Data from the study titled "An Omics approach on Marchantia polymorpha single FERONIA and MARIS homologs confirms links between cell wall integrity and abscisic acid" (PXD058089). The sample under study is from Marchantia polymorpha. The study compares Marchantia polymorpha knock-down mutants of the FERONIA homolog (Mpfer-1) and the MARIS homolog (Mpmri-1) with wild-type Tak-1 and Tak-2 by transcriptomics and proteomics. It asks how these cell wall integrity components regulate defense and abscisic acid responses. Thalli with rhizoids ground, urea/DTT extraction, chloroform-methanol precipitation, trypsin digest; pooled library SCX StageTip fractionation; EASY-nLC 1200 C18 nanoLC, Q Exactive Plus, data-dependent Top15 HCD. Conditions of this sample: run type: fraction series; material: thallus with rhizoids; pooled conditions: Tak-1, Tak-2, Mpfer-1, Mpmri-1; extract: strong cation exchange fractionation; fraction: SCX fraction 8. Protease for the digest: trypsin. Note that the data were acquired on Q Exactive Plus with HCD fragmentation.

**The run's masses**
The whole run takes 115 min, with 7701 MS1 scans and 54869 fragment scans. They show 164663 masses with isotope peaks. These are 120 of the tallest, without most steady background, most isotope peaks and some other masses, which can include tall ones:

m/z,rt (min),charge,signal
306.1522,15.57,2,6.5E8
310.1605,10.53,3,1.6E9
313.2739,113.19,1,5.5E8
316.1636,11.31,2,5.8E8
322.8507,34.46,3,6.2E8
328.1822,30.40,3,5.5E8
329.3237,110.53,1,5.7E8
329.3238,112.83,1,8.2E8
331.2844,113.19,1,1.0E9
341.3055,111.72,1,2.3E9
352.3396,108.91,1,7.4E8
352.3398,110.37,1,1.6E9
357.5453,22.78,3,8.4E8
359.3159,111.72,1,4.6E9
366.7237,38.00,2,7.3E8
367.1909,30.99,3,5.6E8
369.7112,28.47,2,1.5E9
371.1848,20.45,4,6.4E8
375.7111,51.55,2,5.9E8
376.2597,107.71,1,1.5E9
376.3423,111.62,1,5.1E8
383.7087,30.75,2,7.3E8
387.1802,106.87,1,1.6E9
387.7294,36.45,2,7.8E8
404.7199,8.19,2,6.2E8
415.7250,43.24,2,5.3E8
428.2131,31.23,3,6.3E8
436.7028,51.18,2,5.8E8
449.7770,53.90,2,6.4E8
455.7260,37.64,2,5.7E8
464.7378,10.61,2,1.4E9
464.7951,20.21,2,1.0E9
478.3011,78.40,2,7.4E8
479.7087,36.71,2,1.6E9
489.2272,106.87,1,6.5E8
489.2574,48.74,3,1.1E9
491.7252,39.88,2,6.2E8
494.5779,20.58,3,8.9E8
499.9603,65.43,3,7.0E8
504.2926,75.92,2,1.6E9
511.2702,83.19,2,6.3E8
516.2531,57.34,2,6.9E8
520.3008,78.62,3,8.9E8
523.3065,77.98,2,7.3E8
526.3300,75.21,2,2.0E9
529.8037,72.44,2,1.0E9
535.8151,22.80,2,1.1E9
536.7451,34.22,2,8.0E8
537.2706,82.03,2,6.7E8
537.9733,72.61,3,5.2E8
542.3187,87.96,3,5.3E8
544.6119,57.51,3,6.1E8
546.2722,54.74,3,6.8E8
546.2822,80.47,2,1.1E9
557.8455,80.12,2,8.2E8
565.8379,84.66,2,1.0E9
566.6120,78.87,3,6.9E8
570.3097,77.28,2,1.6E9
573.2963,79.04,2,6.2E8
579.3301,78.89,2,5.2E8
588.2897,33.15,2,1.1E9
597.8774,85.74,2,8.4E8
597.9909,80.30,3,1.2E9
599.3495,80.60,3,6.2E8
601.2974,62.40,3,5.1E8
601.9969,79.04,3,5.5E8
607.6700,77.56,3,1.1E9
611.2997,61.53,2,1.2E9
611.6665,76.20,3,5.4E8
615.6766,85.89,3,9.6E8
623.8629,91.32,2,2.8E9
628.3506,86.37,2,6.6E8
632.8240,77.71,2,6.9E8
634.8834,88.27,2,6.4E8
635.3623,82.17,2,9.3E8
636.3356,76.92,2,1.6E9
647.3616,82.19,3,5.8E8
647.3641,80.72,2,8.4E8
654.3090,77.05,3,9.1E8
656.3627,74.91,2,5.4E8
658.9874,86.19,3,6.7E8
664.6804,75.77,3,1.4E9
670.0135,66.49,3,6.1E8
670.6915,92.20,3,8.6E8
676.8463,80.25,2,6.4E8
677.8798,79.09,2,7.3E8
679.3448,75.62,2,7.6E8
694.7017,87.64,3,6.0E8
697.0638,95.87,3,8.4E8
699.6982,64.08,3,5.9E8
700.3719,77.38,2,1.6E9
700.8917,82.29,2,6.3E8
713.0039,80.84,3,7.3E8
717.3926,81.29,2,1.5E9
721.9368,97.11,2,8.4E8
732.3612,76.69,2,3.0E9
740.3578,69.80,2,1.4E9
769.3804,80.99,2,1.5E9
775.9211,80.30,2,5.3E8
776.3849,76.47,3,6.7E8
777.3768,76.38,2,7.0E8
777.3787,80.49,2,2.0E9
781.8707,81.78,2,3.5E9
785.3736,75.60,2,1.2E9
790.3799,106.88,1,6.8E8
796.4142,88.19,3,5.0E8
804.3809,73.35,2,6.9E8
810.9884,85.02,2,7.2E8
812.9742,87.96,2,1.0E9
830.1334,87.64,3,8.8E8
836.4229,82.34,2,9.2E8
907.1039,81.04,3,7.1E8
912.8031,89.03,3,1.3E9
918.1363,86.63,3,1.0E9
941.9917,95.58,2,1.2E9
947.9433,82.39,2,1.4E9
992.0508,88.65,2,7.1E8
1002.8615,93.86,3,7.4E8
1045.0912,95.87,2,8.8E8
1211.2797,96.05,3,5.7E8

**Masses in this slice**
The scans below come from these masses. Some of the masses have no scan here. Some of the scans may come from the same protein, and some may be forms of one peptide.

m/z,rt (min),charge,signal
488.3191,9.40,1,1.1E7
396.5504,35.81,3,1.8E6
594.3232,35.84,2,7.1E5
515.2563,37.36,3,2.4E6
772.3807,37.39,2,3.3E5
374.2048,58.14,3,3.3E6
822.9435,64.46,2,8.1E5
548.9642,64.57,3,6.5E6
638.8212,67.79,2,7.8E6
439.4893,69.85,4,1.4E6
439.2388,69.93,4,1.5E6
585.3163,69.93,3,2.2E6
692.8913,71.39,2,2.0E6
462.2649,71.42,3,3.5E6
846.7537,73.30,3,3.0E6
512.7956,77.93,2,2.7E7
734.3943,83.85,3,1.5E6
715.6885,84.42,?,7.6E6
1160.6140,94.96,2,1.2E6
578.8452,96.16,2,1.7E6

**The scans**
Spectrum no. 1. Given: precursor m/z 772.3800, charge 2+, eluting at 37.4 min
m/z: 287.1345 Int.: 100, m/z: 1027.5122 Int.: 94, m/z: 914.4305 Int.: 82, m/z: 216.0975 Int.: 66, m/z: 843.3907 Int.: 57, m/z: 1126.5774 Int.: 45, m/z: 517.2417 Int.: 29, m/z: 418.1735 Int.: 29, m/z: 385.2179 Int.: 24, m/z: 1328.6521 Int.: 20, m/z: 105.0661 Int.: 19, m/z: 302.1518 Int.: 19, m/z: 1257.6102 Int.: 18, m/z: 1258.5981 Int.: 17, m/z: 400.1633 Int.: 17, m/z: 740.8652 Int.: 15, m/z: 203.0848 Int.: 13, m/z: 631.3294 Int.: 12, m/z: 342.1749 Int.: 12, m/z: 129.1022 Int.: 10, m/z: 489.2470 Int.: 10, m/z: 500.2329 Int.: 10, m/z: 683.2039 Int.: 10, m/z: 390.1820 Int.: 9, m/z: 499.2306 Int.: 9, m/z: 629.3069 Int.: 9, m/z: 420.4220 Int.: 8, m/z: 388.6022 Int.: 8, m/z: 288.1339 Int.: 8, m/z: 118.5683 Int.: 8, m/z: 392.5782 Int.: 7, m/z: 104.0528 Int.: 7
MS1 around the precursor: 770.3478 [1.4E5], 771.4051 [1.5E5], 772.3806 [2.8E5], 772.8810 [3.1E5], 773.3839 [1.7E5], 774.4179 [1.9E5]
Fragment annotation:
385.2179  y3
843.3907  y8
914.4305  y9
1027.5122  y10
1126.5774  y11
1257.6102  y12
629.3069  y12 2+
1328.6521  y13
216.0975  b2
287.1345  b3
418.1735  b4
517.2417  b5
129.1022  y1-H2O
400.1633  b4-H2O
499.2306  b5-H2O
390.1820  a4
489.2470  a5
203.0848  internal AM
302.1518  internal AMV
104.0528  M immonium
First choice: SQAMVLAASNADHTK (0.99)
From: methionine--tRNA ligase (Mp_6g20530, A0AAF6BU74)

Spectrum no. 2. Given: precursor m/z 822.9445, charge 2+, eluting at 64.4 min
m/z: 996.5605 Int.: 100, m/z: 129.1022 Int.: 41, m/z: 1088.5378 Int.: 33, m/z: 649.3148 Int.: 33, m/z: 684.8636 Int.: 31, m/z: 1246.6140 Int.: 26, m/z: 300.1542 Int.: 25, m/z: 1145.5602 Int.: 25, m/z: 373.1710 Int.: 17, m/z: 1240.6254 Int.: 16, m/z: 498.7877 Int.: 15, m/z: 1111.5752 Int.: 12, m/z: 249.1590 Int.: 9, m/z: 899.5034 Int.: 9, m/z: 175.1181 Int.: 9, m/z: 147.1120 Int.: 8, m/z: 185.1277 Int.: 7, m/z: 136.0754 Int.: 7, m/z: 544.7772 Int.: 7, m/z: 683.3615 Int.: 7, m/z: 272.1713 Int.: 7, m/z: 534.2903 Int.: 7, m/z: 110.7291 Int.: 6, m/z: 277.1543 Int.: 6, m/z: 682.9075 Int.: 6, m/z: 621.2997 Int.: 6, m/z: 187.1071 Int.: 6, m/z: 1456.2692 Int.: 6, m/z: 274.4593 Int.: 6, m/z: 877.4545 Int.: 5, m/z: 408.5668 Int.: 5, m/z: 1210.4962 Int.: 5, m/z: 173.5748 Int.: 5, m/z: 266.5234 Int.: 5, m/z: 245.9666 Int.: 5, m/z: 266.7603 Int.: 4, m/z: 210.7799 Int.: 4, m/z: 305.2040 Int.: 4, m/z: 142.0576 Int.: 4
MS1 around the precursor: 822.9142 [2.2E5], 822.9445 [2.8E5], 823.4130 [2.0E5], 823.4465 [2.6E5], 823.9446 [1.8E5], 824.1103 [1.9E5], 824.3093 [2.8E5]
Fragment annotation:
175.1181  y1
899.5034  y8
996.5605  y9
498.7877  y9 2+
1111.5752  y10
1240.6254  y11
684.8636  y12 2+
277.1543  b2
534.2903  b4
649.3148  b5
621.2997  b11-NH3 2+
249.1590  a2
373.1710  internal KED
136.0754  Y immonium
First choice: LYKEDPPAC[+57.0215]AIVLR (0.90)
From: methionine--tRNA ligase (Mp_6g20530, A0AAF6BU74)
Apparently also in the isolation window: ALDVTGPGGSYVQGAPR, charge 2, m/z 822.92; its peaks: b2 185.1277, y2 272.1713, b3 300.1542, y11 1088.5378, y12 1145.5602, y13 1246.6140

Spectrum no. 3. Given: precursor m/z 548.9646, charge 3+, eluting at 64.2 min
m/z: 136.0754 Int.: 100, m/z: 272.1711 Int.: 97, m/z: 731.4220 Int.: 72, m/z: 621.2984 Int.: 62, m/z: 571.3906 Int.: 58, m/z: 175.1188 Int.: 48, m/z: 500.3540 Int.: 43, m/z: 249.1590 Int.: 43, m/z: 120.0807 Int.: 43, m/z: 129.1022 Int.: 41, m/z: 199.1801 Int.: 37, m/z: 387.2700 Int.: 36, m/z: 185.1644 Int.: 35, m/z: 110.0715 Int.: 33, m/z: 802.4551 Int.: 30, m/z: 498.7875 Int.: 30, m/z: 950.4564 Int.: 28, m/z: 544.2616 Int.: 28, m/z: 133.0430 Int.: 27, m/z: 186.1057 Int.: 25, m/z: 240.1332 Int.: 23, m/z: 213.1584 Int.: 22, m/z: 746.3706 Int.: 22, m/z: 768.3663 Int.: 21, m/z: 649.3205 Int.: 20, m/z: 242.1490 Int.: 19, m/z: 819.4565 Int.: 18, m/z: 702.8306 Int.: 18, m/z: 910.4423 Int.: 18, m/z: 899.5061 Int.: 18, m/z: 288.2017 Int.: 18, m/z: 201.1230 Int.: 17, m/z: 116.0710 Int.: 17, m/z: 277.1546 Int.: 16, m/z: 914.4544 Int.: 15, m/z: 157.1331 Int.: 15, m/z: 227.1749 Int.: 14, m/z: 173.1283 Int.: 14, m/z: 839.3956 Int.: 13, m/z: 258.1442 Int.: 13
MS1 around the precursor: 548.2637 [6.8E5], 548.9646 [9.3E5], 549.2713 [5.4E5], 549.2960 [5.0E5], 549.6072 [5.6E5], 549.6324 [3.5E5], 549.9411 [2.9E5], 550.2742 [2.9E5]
Same neutral mass as scan 2, at another charge and at about the same time. Recurring here: that scan's b2, b5, y1, y8 and y9 2+.
Fragment annotation:
175.1188  y1
288.2017  y2
387.2700  y3
500.3540  y4
571.3906  y5
731.4220  y6
802.4551  y7
899.5061  y8
498.7875  y9 2+
277.1546  b2
649.3205  b5
746.3706  b6
914.4544  b8
621.2984  b11-NH3 2+
249.1590  a2
185.1644  internal IV-CO
213.1584  internal IV
240.1332  internal KE-H2O
258.1442  internal KE
133.0430  C(cam) immonium
136.0754  Y immonium
First choice: LYKEDPPAC[+57.0215]AIVLR (0.99)
From: methionine--tRNA ligase (Mp_6g20530, A0AAF6BU74)

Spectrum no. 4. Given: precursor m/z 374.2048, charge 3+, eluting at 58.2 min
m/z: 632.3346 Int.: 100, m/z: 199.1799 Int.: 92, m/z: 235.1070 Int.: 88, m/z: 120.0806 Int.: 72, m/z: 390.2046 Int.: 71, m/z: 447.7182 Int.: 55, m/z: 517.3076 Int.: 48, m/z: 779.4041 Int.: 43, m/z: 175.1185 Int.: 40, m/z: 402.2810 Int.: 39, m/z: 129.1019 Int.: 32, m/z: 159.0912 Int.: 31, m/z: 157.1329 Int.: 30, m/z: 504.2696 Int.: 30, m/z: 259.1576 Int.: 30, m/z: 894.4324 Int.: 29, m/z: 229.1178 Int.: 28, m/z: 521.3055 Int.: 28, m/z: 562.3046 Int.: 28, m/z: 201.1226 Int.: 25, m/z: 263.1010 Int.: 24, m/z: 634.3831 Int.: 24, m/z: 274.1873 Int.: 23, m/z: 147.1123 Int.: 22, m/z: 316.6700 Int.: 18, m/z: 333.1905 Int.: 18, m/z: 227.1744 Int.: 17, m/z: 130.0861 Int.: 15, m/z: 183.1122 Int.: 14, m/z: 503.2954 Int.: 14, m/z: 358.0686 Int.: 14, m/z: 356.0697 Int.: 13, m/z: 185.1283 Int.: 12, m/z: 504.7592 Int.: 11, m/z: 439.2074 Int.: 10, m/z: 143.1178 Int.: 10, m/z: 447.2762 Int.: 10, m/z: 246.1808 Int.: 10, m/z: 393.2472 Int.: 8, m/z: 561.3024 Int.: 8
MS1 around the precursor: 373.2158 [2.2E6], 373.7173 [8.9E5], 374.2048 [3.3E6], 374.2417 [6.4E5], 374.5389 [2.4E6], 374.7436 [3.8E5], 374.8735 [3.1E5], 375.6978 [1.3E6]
Fragment annotation:
175.1185  y1
274.1873  y2
402.2810  y3
517.3076  y4
259.1576  y4 2+
632.3346  y5
316.6700  y5 2+
779.4041  y6
390.2046  y6 2+
894.4324  y7
447.7182  y7 2+
227.1744  b2
439.2074  y7-NH3 2+
199.1799  a2
201.1226  internal LD-CO
229.1178  internal LD
235.1070  internal DF-CO
263.1010  internal DF
120.0806  F immonium
First choice: LLDFDDKVR (0.99)
From: Tudor domain-containing protein (Mp_3g13850, A0AAF6B0I9)

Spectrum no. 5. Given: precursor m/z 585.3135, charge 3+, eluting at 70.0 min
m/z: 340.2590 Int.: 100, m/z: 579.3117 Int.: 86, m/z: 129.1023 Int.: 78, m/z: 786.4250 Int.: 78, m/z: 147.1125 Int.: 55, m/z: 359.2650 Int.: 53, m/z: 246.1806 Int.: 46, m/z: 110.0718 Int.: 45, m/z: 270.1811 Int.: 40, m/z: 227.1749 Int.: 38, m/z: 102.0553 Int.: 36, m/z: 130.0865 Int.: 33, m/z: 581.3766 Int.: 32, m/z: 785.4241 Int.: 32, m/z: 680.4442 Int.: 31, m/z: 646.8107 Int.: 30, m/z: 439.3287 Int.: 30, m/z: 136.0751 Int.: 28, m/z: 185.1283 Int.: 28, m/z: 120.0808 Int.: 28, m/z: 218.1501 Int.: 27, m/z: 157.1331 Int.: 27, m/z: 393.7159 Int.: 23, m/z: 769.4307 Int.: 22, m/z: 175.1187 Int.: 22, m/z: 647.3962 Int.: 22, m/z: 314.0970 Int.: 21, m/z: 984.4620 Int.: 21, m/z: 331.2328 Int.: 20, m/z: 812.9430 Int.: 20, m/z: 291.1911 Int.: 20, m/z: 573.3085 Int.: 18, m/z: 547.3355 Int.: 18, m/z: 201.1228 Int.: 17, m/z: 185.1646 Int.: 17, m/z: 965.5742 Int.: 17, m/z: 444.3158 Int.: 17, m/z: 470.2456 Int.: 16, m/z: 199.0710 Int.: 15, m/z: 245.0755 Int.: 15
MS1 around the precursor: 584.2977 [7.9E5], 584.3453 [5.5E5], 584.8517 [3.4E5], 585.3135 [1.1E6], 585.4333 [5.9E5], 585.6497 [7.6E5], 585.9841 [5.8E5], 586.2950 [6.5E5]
Fragment annotation:
147.1125  y1
218.1501  y2
331.2328  y3
444.3158  y4
581.3766  y5
291.1911  y5 2+
680.4442  y6
965.5742  y9
547.3355  y10 2+
647.3962  y12 2+
769.4307  y14 2+
812.9430  y15 2+
129.1023  y1-H2O
130.0865  y1-NH3
201.1228  y2-NH3
199.0710  b2-H2O
314.0970  b3-H2O
646.8107  b12-H2O 2+
102.0553  a1
579.3117  precursor-H2O 3+
157.1331  internal LA-CO
185.1283  internal LA
227.1749  internal IL
245.0755  internal DE
110.0718  H immonium
First choice: ESDESIKEGVVHILAK (0.99)
From: Tudor domain-containing protein (Mp_3g13850, A0AAF6B0I9)

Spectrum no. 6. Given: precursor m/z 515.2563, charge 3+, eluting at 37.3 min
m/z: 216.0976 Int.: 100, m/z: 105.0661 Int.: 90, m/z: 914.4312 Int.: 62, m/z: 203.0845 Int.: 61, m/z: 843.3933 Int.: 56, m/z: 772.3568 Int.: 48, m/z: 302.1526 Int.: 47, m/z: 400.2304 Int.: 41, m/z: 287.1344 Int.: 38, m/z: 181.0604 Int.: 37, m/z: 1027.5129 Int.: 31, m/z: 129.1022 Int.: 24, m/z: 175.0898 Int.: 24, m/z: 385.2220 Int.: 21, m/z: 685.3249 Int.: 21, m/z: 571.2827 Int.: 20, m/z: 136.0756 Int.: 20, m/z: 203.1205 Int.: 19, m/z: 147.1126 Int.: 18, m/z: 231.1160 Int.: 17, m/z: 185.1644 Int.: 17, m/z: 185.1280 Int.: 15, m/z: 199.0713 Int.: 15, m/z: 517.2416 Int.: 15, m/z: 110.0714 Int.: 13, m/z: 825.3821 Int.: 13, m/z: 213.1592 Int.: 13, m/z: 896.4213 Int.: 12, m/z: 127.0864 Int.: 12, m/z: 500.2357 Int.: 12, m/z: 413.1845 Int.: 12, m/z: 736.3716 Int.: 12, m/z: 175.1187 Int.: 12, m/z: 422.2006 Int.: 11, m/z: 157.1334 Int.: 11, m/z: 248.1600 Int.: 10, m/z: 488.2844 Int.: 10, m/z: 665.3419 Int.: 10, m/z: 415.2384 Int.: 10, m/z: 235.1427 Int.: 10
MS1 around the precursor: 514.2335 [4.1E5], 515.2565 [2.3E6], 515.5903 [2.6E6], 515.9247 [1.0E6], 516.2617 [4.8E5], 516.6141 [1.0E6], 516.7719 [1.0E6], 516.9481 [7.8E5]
The same neutral mass as scan 1, in a different charge state and at about the same time. The peaks in common include scan 1's b2, b3, b5, y3, y8, y9 and y10.
Fragment annotation:
147.1126  y1
248.1600  y2
385.2220  y3
571.2827  y5
685.3249  y6
772.3568  y7
843.3933  y8
422.2006  y8 2+
914.4312  y9
1027.5129  y10
216.0976  b2
287.1344  b3
517.2416  b5
129.1022  y1-H2O
825.3821  y8-H2O
896.4213  y9-H2O
199.0713  b2-NH3
157.1334  internal LA-CO
175.0898  internal AM-CO
185.1280  internal LA
185.1644  internal VL-CO
203.0845  internal AM
203.1205  internal MV-CO
213.1592  internal VL
231.1160  internal MV
302.1526  internal AMV
415.2384  internal AMVL
110.0714  H immonium
First choice: SQAMVLAASNADHTK (0.99)
From: methionine--tRNA ligase (Mp_6g20530, A0AAF6BU74)

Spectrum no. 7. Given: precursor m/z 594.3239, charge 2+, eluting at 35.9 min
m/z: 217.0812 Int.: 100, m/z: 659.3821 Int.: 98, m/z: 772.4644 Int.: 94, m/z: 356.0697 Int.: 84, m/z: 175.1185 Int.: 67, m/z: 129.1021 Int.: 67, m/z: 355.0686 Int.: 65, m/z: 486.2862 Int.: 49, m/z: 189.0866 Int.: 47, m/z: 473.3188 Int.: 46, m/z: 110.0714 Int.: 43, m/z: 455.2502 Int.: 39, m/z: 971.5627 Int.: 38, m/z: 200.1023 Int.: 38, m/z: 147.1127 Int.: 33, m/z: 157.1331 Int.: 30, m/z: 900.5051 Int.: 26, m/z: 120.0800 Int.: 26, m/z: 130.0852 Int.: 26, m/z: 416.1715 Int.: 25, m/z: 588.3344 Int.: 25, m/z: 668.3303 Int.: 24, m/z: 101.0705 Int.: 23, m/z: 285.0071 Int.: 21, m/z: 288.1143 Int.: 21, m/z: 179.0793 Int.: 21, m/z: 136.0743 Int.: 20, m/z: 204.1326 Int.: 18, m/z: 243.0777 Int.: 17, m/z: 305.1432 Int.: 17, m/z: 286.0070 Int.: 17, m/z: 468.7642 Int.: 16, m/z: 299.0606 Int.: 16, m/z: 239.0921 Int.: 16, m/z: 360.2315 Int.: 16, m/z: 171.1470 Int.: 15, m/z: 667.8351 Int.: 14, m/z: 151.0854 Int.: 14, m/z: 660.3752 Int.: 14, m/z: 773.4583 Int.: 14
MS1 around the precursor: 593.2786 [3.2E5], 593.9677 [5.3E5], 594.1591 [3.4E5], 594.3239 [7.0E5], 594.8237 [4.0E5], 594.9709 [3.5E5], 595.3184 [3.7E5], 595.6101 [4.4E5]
Fragment annotation:
175.1185  y1
360.2315  y3
473.3188  y4
659.3821  y6
772.4644  y7
971.5627  y9
486.2862  y9 2+
217.0812  b2
288.1143  b3
416.1715  b4
189.0866  a2
200.1023  internal AQ
101.0705  Q immonium
First choice: SEAQLADIGKR (0.99)
From: Tudor domain-containing protein (Mp_3g13850, A0AAF6B0I9)

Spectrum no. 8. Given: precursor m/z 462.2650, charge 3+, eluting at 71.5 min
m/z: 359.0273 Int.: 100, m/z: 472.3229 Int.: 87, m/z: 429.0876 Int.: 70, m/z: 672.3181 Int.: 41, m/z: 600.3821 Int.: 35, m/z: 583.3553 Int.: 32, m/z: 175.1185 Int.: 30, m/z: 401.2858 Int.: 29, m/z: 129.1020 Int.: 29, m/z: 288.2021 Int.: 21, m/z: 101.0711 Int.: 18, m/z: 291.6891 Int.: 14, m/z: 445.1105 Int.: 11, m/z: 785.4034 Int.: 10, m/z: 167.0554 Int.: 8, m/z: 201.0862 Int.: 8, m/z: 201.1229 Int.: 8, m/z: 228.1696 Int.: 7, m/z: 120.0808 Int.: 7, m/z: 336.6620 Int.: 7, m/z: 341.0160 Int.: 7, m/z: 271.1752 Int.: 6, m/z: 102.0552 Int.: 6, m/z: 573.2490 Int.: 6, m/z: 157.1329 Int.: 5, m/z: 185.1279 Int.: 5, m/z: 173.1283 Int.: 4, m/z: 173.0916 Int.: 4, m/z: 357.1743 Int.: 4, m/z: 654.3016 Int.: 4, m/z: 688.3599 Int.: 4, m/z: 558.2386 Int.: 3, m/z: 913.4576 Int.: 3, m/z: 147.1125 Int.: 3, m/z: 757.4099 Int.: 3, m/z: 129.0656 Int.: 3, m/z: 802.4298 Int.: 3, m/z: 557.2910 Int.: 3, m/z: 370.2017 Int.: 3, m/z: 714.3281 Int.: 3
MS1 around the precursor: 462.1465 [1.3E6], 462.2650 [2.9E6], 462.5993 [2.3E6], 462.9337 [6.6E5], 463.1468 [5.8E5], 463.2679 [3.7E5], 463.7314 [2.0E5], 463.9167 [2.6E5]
Fragment annotation:
175.1185  y1
288.2021  y2
401.2858  y3
472.3229  y4
600.3821  y5
228.1696  b2
557.2910  b5
672.3181  b6
336.6620  b6 2+
785.4034  b7
913.4576  b8
271.1752  y2-NH3
583.3553  y5-NH3
654.3016  b6-H2O
757.4099  a7
157.1329  internal AL-CO
173.0916  internal AE-CO
185.1279  internal AL
201.0862  internal AE
357.1743  internal DLQ
101.0711  Q immonium
102.0552  E immonium
First choice: VKAEEDLQALIR (0.98)
From: Uncharacterized protein (AXG93_4620s1150, A0A176VY70)

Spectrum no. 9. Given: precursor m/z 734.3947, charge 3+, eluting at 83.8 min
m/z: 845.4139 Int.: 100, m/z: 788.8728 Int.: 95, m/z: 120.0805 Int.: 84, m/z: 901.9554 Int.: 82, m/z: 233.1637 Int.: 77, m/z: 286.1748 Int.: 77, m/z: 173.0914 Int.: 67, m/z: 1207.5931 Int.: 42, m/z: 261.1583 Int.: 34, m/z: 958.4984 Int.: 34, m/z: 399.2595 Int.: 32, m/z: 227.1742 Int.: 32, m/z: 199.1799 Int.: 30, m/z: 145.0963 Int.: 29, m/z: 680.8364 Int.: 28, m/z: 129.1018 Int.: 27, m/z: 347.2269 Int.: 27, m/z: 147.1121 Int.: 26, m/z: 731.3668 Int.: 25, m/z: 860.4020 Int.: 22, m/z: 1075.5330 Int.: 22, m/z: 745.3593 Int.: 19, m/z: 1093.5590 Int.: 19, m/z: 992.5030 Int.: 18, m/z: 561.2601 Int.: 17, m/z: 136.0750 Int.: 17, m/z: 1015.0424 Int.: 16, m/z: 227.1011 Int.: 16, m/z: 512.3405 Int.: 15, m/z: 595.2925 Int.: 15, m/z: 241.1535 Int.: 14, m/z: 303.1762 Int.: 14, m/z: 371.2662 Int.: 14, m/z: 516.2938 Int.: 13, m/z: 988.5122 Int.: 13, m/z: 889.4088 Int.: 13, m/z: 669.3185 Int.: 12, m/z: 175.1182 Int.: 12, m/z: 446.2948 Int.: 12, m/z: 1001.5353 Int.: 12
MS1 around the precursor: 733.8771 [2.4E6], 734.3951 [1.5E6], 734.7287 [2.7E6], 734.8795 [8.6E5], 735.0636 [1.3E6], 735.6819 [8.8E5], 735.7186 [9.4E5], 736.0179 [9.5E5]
Fragment annotation:
175.1182  y1
303.1762  y3
561.2601  y5
731.3668  y7
860.4020  y8
1075.5330  y10
680.8364  y13 2+
745.3593  y14 2+
788.8728  y15 2+
845.4139  y16 2+
901.9554  y17 2+
958.4984  y18 2+
1015.0424  y19 2+
173.0914  b2
286.1748  b3
399.2595  b4
512.3405  b5
145.0963  a2
371.2662  a4
199.1799  internal LL-CO
227.1742  internal LL
First choice: TALLLLSEGDLSKEGIEEAGR (0.99)
From: Uncharacterized protein (AXG93_4620s1150, A0A176VY70)

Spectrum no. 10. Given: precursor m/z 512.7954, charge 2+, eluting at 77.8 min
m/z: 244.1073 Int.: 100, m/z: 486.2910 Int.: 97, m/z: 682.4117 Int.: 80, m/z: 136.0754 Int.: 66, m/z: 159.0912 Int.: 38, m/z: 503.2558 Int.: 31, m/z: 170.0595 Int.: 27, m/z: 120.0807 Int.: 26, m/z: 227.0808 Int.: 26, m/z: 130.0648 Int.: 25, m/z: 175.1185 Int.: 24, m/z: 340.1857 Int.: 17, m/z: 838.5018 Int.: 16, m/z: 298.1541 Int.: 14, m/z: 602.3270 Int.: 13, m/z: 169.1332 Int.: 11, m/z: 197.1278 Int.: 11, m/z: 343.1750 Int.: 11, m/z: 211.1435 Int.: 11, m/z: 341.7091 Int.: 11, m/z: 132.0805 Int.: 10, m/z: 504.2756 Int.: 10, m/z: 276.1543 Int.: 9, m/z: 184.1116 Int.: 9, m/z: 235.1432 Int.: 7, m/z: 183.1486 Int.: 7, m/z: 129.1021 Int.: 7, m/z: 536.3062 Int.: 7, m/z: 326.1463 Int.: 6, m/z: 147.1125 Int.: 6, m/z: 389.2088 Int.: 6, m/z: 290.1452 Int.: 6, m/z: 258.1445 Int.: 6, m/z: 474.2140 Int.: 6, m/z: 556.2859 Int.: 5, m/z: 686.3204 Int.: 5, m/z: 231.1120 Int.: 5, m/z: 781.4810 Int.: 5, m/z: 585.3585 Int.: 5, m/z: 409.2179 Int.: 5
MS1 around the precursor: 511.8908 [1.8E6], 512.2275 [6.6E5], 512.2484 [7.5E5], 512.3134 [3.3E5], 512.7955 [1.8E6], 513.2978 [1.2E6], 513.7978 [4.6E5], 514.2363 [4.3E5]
Fragment annotation:
147.1125  y1
276.1543  y2
486.2910  y4
585.3585  y5
682.4117  y6
341.7091  y6 2+
781.4810  y7
838.5018  y8
244.1073  b2
343.1750  b3
129.1021  y1-H2O
258.1445  y2-H2O
504.2756  precursor-NH3 2+
169.1332  internal VP-CO
183.1486  internal PL-CO
197.1278  internal VP
211.1435  internal PL
340.1857  internal PLE
536.3062  internal PVPLE
159.0912  W immonium
First choice: WGVPVPLEK (0.99)
From: methionine--tRNA ligase (Mp_6g20530, A0AAF6BU74)

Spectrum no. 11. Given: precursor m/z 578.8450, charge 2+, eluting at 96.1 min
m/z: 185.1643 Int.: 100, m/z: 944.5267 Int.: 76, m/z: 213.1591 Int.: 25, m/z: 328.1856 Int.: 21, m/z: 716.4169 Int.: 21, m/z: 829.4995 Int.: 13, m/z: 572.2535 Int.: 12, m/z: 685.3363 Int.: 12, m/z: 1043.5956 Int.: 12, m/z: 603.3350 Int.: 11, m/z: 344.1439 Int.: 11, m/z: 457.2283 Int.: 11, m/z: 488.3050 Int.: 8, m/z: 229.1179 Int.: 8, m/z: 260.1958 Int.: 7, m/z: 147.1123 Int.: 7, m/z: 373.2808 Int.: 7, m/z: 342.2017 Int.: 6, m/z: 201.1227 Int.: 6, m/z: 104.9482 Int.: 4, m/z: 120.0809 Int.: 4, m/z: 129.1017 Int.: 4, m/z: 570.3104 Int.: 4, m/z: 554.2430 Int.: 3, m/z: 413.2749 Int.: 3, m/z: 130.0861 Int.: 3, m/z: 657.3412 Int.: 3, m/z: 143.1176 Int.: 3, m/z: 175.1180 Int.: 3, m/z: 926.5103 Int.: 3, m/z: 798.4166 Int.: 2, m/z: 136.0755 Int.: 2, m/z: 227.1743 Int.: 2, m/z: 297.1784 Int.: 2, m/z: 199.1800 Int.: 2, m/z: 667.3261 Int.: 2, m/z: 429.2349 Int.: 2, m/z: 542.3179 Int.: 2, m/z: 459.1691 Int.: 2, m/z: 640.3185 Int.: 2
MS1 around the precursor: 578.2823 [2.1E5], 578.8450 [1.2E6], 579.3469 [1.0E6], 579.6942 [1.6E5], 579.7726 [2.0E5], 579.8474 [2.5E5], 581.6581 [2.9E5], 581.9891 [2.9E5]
Fragment annotation:
147.1123  y1
260.1958  y2
373.2808  y3
488.3050  y4
603.3350  y5
716.4169  y6
829.4995  y7
944.5267  y8
1043.5956  y9
213.1591  b2
328.1856  b3
129.1017  y1-H2O
130.0861  y1-NH3
926.5103  y8-H2O
185.1643  a2
199.1800  internal LL-CO
201.1227  internal DL-CO
227.1743  internal LL
229.1179  internal DL
342.2017  internal DLL
344.1439  internal LDD
457.2283  internal DLLD
First choice: LVDLLDDLLK (0.99)
From: Tudor domain-containing protein (Mp_3g13850, A0AAF6B0I9)

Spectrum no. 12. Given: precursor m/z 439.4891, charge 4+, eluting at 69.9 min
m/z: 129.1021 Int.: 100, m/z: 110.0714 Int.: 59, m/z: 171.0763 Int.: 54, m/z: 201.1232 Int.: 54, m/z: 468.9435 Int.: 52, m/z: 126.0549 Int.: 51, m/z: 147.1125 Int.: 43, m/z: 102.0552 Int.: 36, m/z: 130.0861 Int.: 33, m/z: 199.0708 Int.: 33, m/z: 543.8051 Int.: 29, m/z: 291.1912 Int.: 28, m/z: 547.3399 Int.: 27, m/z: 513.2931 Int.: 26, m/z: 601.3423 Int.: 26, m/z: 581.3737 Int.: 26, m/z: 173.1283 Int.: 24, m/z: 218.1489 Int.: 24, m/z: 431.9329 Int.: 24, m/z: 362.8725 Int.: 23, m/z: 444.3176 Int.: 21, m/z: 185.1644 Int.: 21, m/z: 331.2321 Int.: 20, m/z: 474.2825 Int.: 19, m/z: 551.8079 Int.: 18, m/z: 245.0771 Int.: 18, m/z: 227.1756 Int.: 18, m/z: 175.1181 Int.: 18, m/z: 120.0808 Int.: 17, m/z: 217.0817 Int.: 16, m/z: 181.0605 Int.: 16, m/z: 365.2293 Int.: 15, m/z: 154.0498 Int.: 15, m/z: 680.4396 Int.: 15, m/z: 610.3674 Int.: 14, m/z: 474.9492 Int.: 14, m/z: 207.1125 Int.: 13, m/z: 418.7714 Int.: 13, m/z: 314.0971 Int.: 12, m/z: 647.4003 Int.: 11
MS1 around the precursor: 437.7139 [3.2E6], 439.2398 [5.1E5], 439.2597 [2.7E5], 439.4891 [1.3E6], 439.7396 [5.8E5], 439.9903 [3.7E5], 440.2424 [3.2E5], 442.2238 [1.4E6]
Fragment annotation:
147.1125  y1
218.1489  y2
331.2321  y3
444.3176  y4
581.3737  y5
291.1912  y5 2+
680.4396  y6
418.7714  y8 2+
547.3399  y10 2+
365.2293  y10 3+
647.4003  y12 2+
431.9329  y12 3+
474.9492  y13 3+
513.2931  y14 3+
217.0817  b2
129.1021  y1-H2O
130.0861  y1-NH3
201.1232  y2-NH3
474.2825  y9-H2O 2+
199.0708  b2-H2O
314.0971  b3-H2O
102.0552  a1
227.1756  internal IL
245.0771  internal DE
110.0714  H immonium
First choice: ESDESIKEGVVHILAK at M+1 (0.99)
From: Tudor domain-containing protein (Mp_3g13850, A0AAF6B0I9)

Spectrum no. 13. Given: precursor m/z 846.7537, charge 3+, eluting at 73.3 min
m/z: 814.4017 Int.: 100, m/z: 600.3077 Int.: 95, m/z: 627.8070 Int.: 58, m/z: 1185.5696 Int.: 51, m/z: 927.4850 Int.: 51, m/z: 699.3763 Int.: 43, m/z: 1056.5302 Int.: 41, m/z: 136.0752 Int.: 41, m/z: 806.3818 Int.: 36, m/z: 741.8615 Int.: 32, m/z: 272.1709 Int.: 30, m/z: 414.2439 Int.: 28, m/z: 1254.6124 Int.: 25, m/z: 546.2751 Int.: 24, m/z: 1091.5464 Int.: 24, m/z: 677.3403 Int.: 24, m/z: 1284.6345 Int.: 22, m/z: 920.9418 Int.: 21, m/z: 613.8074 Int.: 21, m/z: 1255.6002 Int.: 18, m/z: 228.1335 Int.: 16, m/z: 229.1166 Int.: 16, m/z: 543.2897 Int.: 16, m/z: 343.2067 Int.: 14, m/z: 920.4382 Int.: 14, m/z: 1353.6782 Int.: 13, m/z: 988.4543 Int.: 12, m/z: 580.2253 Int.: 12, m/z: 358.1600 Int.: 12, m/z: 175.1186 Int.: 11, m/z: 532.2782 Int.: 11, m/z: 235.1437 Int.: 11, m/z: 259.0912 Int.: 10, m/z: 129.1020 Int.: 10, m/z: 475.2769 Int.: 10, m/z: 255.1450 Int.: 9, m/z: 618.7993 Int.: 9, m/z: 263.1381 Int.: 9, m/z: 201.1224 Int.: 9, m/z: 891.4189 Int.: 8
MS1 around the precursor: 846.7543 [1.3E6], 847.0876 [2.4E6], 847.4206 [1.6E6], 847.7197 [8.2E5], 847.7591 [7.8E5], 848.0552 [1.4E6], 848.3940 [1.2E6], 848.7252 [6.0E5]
Fragment annotation:
175.1186  y1
272.1709  y2
343.2067  y3
414.2439  y4
543.2897  y5
600.3077  y6
699.3763  y7
814.4017  y8
927.4850  y9
1056.5302  y10
1185.5696  y11
1284.6345  y12
228.1335  b2
1091.5464  b10
546.2751  b10 2+
1254.6124  b11
627.8070  b11 2+
1353.6782  b12
677.3403  b12 2+
741.8615  b13 2+
806.3818  b14 2+
920.4382  b16 2+
255.1450  y2-NH3
263.1381  y5-H2O 2+
475.2769  b4-H2O
618.7993  b11-H2O 2+
201.1224  internal SL
229.1166  internal VE
259.0912  internal EE
358.1600  internal VEE
136.0752  Y immonium
920.9418  b16 2+ isotope
First choice: VQKHPDADSLYVEEIDVGEAAPR (0.99)
From: methionine--tRNA ligase (Mp_6g20530, A0AAF6BU74)

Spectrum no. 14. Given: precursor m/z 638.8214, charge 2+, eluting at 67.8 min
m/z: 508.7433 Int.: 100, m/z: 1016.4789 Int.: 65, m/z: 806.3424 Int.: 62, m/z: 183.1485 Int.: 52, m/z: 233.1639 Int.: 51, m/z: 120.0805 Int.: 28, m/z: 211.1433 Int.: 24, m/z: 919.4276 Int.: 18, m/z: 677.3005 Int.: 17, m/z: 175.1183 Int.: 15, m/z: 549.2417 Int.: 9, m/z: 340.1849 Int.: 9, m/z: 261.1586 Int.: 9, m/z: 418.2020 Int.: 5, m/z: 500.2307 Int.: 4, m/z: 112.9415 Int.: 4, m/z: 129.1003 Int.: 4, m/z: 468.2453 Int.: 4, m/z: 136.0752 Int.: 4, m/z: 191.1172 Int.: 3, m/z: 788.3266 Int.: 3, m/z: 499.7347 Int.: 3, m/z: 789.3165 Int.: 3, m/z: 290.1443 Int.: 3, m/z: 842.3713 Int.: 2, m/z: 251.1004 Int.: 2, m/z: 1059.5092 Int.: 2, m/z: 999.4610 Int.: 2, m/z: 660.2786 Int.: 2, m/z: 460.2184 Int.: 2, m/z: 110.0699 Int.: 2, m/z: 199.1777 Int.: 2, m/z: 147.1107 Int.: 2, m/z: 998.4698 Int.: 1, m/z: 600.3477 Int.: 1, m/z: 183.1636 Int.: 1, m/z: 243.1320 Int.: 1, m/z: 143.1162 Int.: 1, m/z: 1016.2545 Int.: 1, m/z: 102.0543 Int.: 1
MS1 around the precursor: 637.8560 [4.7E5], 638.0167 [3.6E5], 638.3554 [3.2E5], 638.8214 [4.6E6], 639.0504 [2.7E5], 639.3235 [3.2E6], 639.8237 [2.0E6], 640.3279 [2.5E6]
Fragment annotation:
175.1183  y1
290.1443  y2
418.2020  y3
549.2417  y4
677.3005  y5
806.3424  y6
919.4276  y7
460.2184  y7 2+
1016.4789  y8
508.7433  y8 2+
261.1586  b2
660.2786  y5-NH3
788.3266  y6-H2O
789.3165  y6-NH3
998.4698  y8-H2O
999.4610  y8-NH3
499.7347  y8-H2O 2+
500.2307  y8-NH3 2+
233.1639  a2
183.1485  internal IP-CO
211.1433  internal IP
243.1320  internal IE
340.1849  internal PIE
468.2453  internal PIEQ
102.0543  E immonium
120.0805  F immonium
First choice: FIPIEQMQDR (0.99)
From: methionine--tRNA ligase (Mp_6g20530, A0AAF6BU74)

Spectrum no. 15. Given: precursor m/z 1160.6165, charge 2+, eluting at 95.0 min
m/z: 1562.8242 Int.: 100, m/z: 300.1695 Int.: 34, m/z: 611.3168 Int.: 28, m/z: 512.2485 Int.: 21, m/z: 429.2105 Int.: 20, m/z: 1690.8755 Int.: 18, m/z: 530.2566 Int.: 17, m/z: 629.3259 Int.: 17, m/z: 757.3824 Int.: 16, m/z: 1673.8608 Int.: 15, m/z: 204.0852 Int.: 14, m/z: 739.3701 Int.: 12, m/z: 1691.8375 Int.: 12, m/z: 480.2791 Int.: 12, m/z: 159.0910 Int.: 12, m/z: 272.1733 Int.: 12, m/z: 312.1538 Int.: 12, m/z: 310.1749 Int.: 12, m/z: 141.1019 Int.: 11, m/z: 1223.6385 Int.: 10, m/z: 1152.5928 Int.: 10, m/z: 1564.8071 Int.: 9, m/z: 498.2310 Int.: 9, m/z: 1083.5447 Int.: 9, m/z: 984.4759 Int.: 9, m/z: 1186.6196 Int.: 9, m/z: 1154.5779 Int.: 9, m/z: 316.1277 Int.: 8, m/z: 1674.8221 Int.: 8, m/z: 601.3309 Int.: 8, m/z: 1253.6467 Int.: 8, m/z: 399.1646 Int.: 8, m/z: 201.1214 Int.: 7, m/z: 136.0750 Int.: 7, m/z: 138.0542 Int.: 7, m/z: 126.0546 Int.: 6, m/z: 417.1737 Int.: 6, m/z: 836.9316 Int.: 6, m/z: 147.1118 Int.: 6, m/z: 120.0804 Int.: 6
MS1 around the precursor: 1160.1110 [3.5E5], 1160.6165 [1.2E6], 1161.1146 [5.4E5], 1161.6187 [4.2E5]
Fragment annotation:
147.1118  y1
310.1749  y2
480.2791  y4
1223.6385  y11
1562.8242  y14
1690.8755  y15
300.1695  b2
429.2105  b3
530.2566  b4
629.3259  b5
757.3824  b6
1673.8608  y15-NH3
836.9316  y15-H2O 2+
512.2485  b4-H2O
611.3168  b5-H2O
739.3701  b6-H2O
272.1733  a2
601.3309  a5
201.1214  internal TV
316.1277  internal WE
399.1646  internal WET-H2O
417.1737  internal WET
136.0750  Y immonium
159.0910  W immonium
First choice: IWETVQPELATTEELVAVYK at M+1 (0.99)
From: methionine--tRNA ligase (Mp_6g20530, A0AAF6BU74)

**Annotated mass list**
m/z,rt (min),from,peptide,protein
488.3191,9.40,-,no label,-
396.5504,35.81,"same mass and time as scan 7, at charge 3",SEAQLADIGKR,Tudor domain-containing protein (A0AAF6B0I9)
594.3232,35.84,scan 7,SEAQLADIGKR,Tudor domain-containing protein (A0AAF6B0I9)
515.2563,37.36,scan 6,SQAMVLAASNADHTK,methionine--tRNA ligase (A0AAF6BU74)
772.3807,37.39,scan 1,SQAMVLAASNADHTK,methionine--tRNA ligase (A0AAF6BU74)
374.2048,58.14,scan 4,LLDFDDKVR,Tudor domain-containing protein (A0AAF6B0I9)
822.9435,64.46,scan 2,LYKEDPPAC[+57.0215]AIVLR,methionine--tRNA ligase (A0AAF6BU74)
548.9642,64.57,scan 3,LYKEDPPAC[+57.0215]AIVLR,methionine--tRNA ligase (A0AAF6BU74)
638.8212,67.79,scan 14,FIPIEQMQDR,methionine--tRNA ligase (A0AAF6BU74)
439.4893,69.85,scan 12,ESDESIKEGVVHILAK at M+1,Tudor domain-containing protein (A0AAF6B0I9)
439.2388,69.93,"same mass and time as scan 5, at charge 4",ESDESIKEGVVHILAK,Tudor domain-containing protein (A0AAF6B0I9)
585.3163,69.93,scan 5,ESDESIKEGVVHILAK,Tudor domain-containing protein (A0AAF6B0I9)
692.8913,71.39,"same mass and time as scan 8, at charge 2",VKAEEDLQALIR,Uncharacterized protein (A0A176VY70)
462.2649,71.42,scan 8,VKAEEDLQALIR,Uncharacterized protein (A0A176VY70)
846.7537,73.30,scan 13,VQKHPDADSLYVEEIDVGEAAPR,methionine--tRNA ligase (A0AAF6BU74)
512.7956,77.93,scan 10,WGVPVPLEK,methionine--tRNA ligase (A0AAF6BU74)
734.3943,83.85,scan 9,TALLLLSEGDLSKEGIEEAGR,Uncharacterized protein (A0A176VY70)
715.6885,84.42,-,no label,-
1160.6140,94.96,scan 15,IWETVQPELATTEELVAVYK at M+1,methionine--tRNA ligase (A0AAF6BU74)
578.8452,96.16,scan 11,LVDLLDDLLK,Tudor domain-containing protein (A0AAF6B0I9)

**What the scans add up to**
- Scans 1, 2, 3, 6, 10, 13, 14 and 15: 6 peptides of methionine--tRNA ligase (Mp_6g20530, A0AAF6BU74). These scans cover residues 281-289, 514-527, 677-699, 708-717, 735-749 and 784-803 of its 825 residues.
- Scans 4, 5, 7, 11 and 12: 4 peptides of Tudor domain-containing protein (Mp_3g13850, A0AAF6B0I9). These scans cover residues 5-15, 354-362, 660-675 and 733-742 of its 1903 residues.
- Scans 8 and 9: 2 peptides of Uncharacterized protein (AXG93_4620s1150, A0A176VY70). These scans cover residues 114-134 and 184-195 of its 247 residues.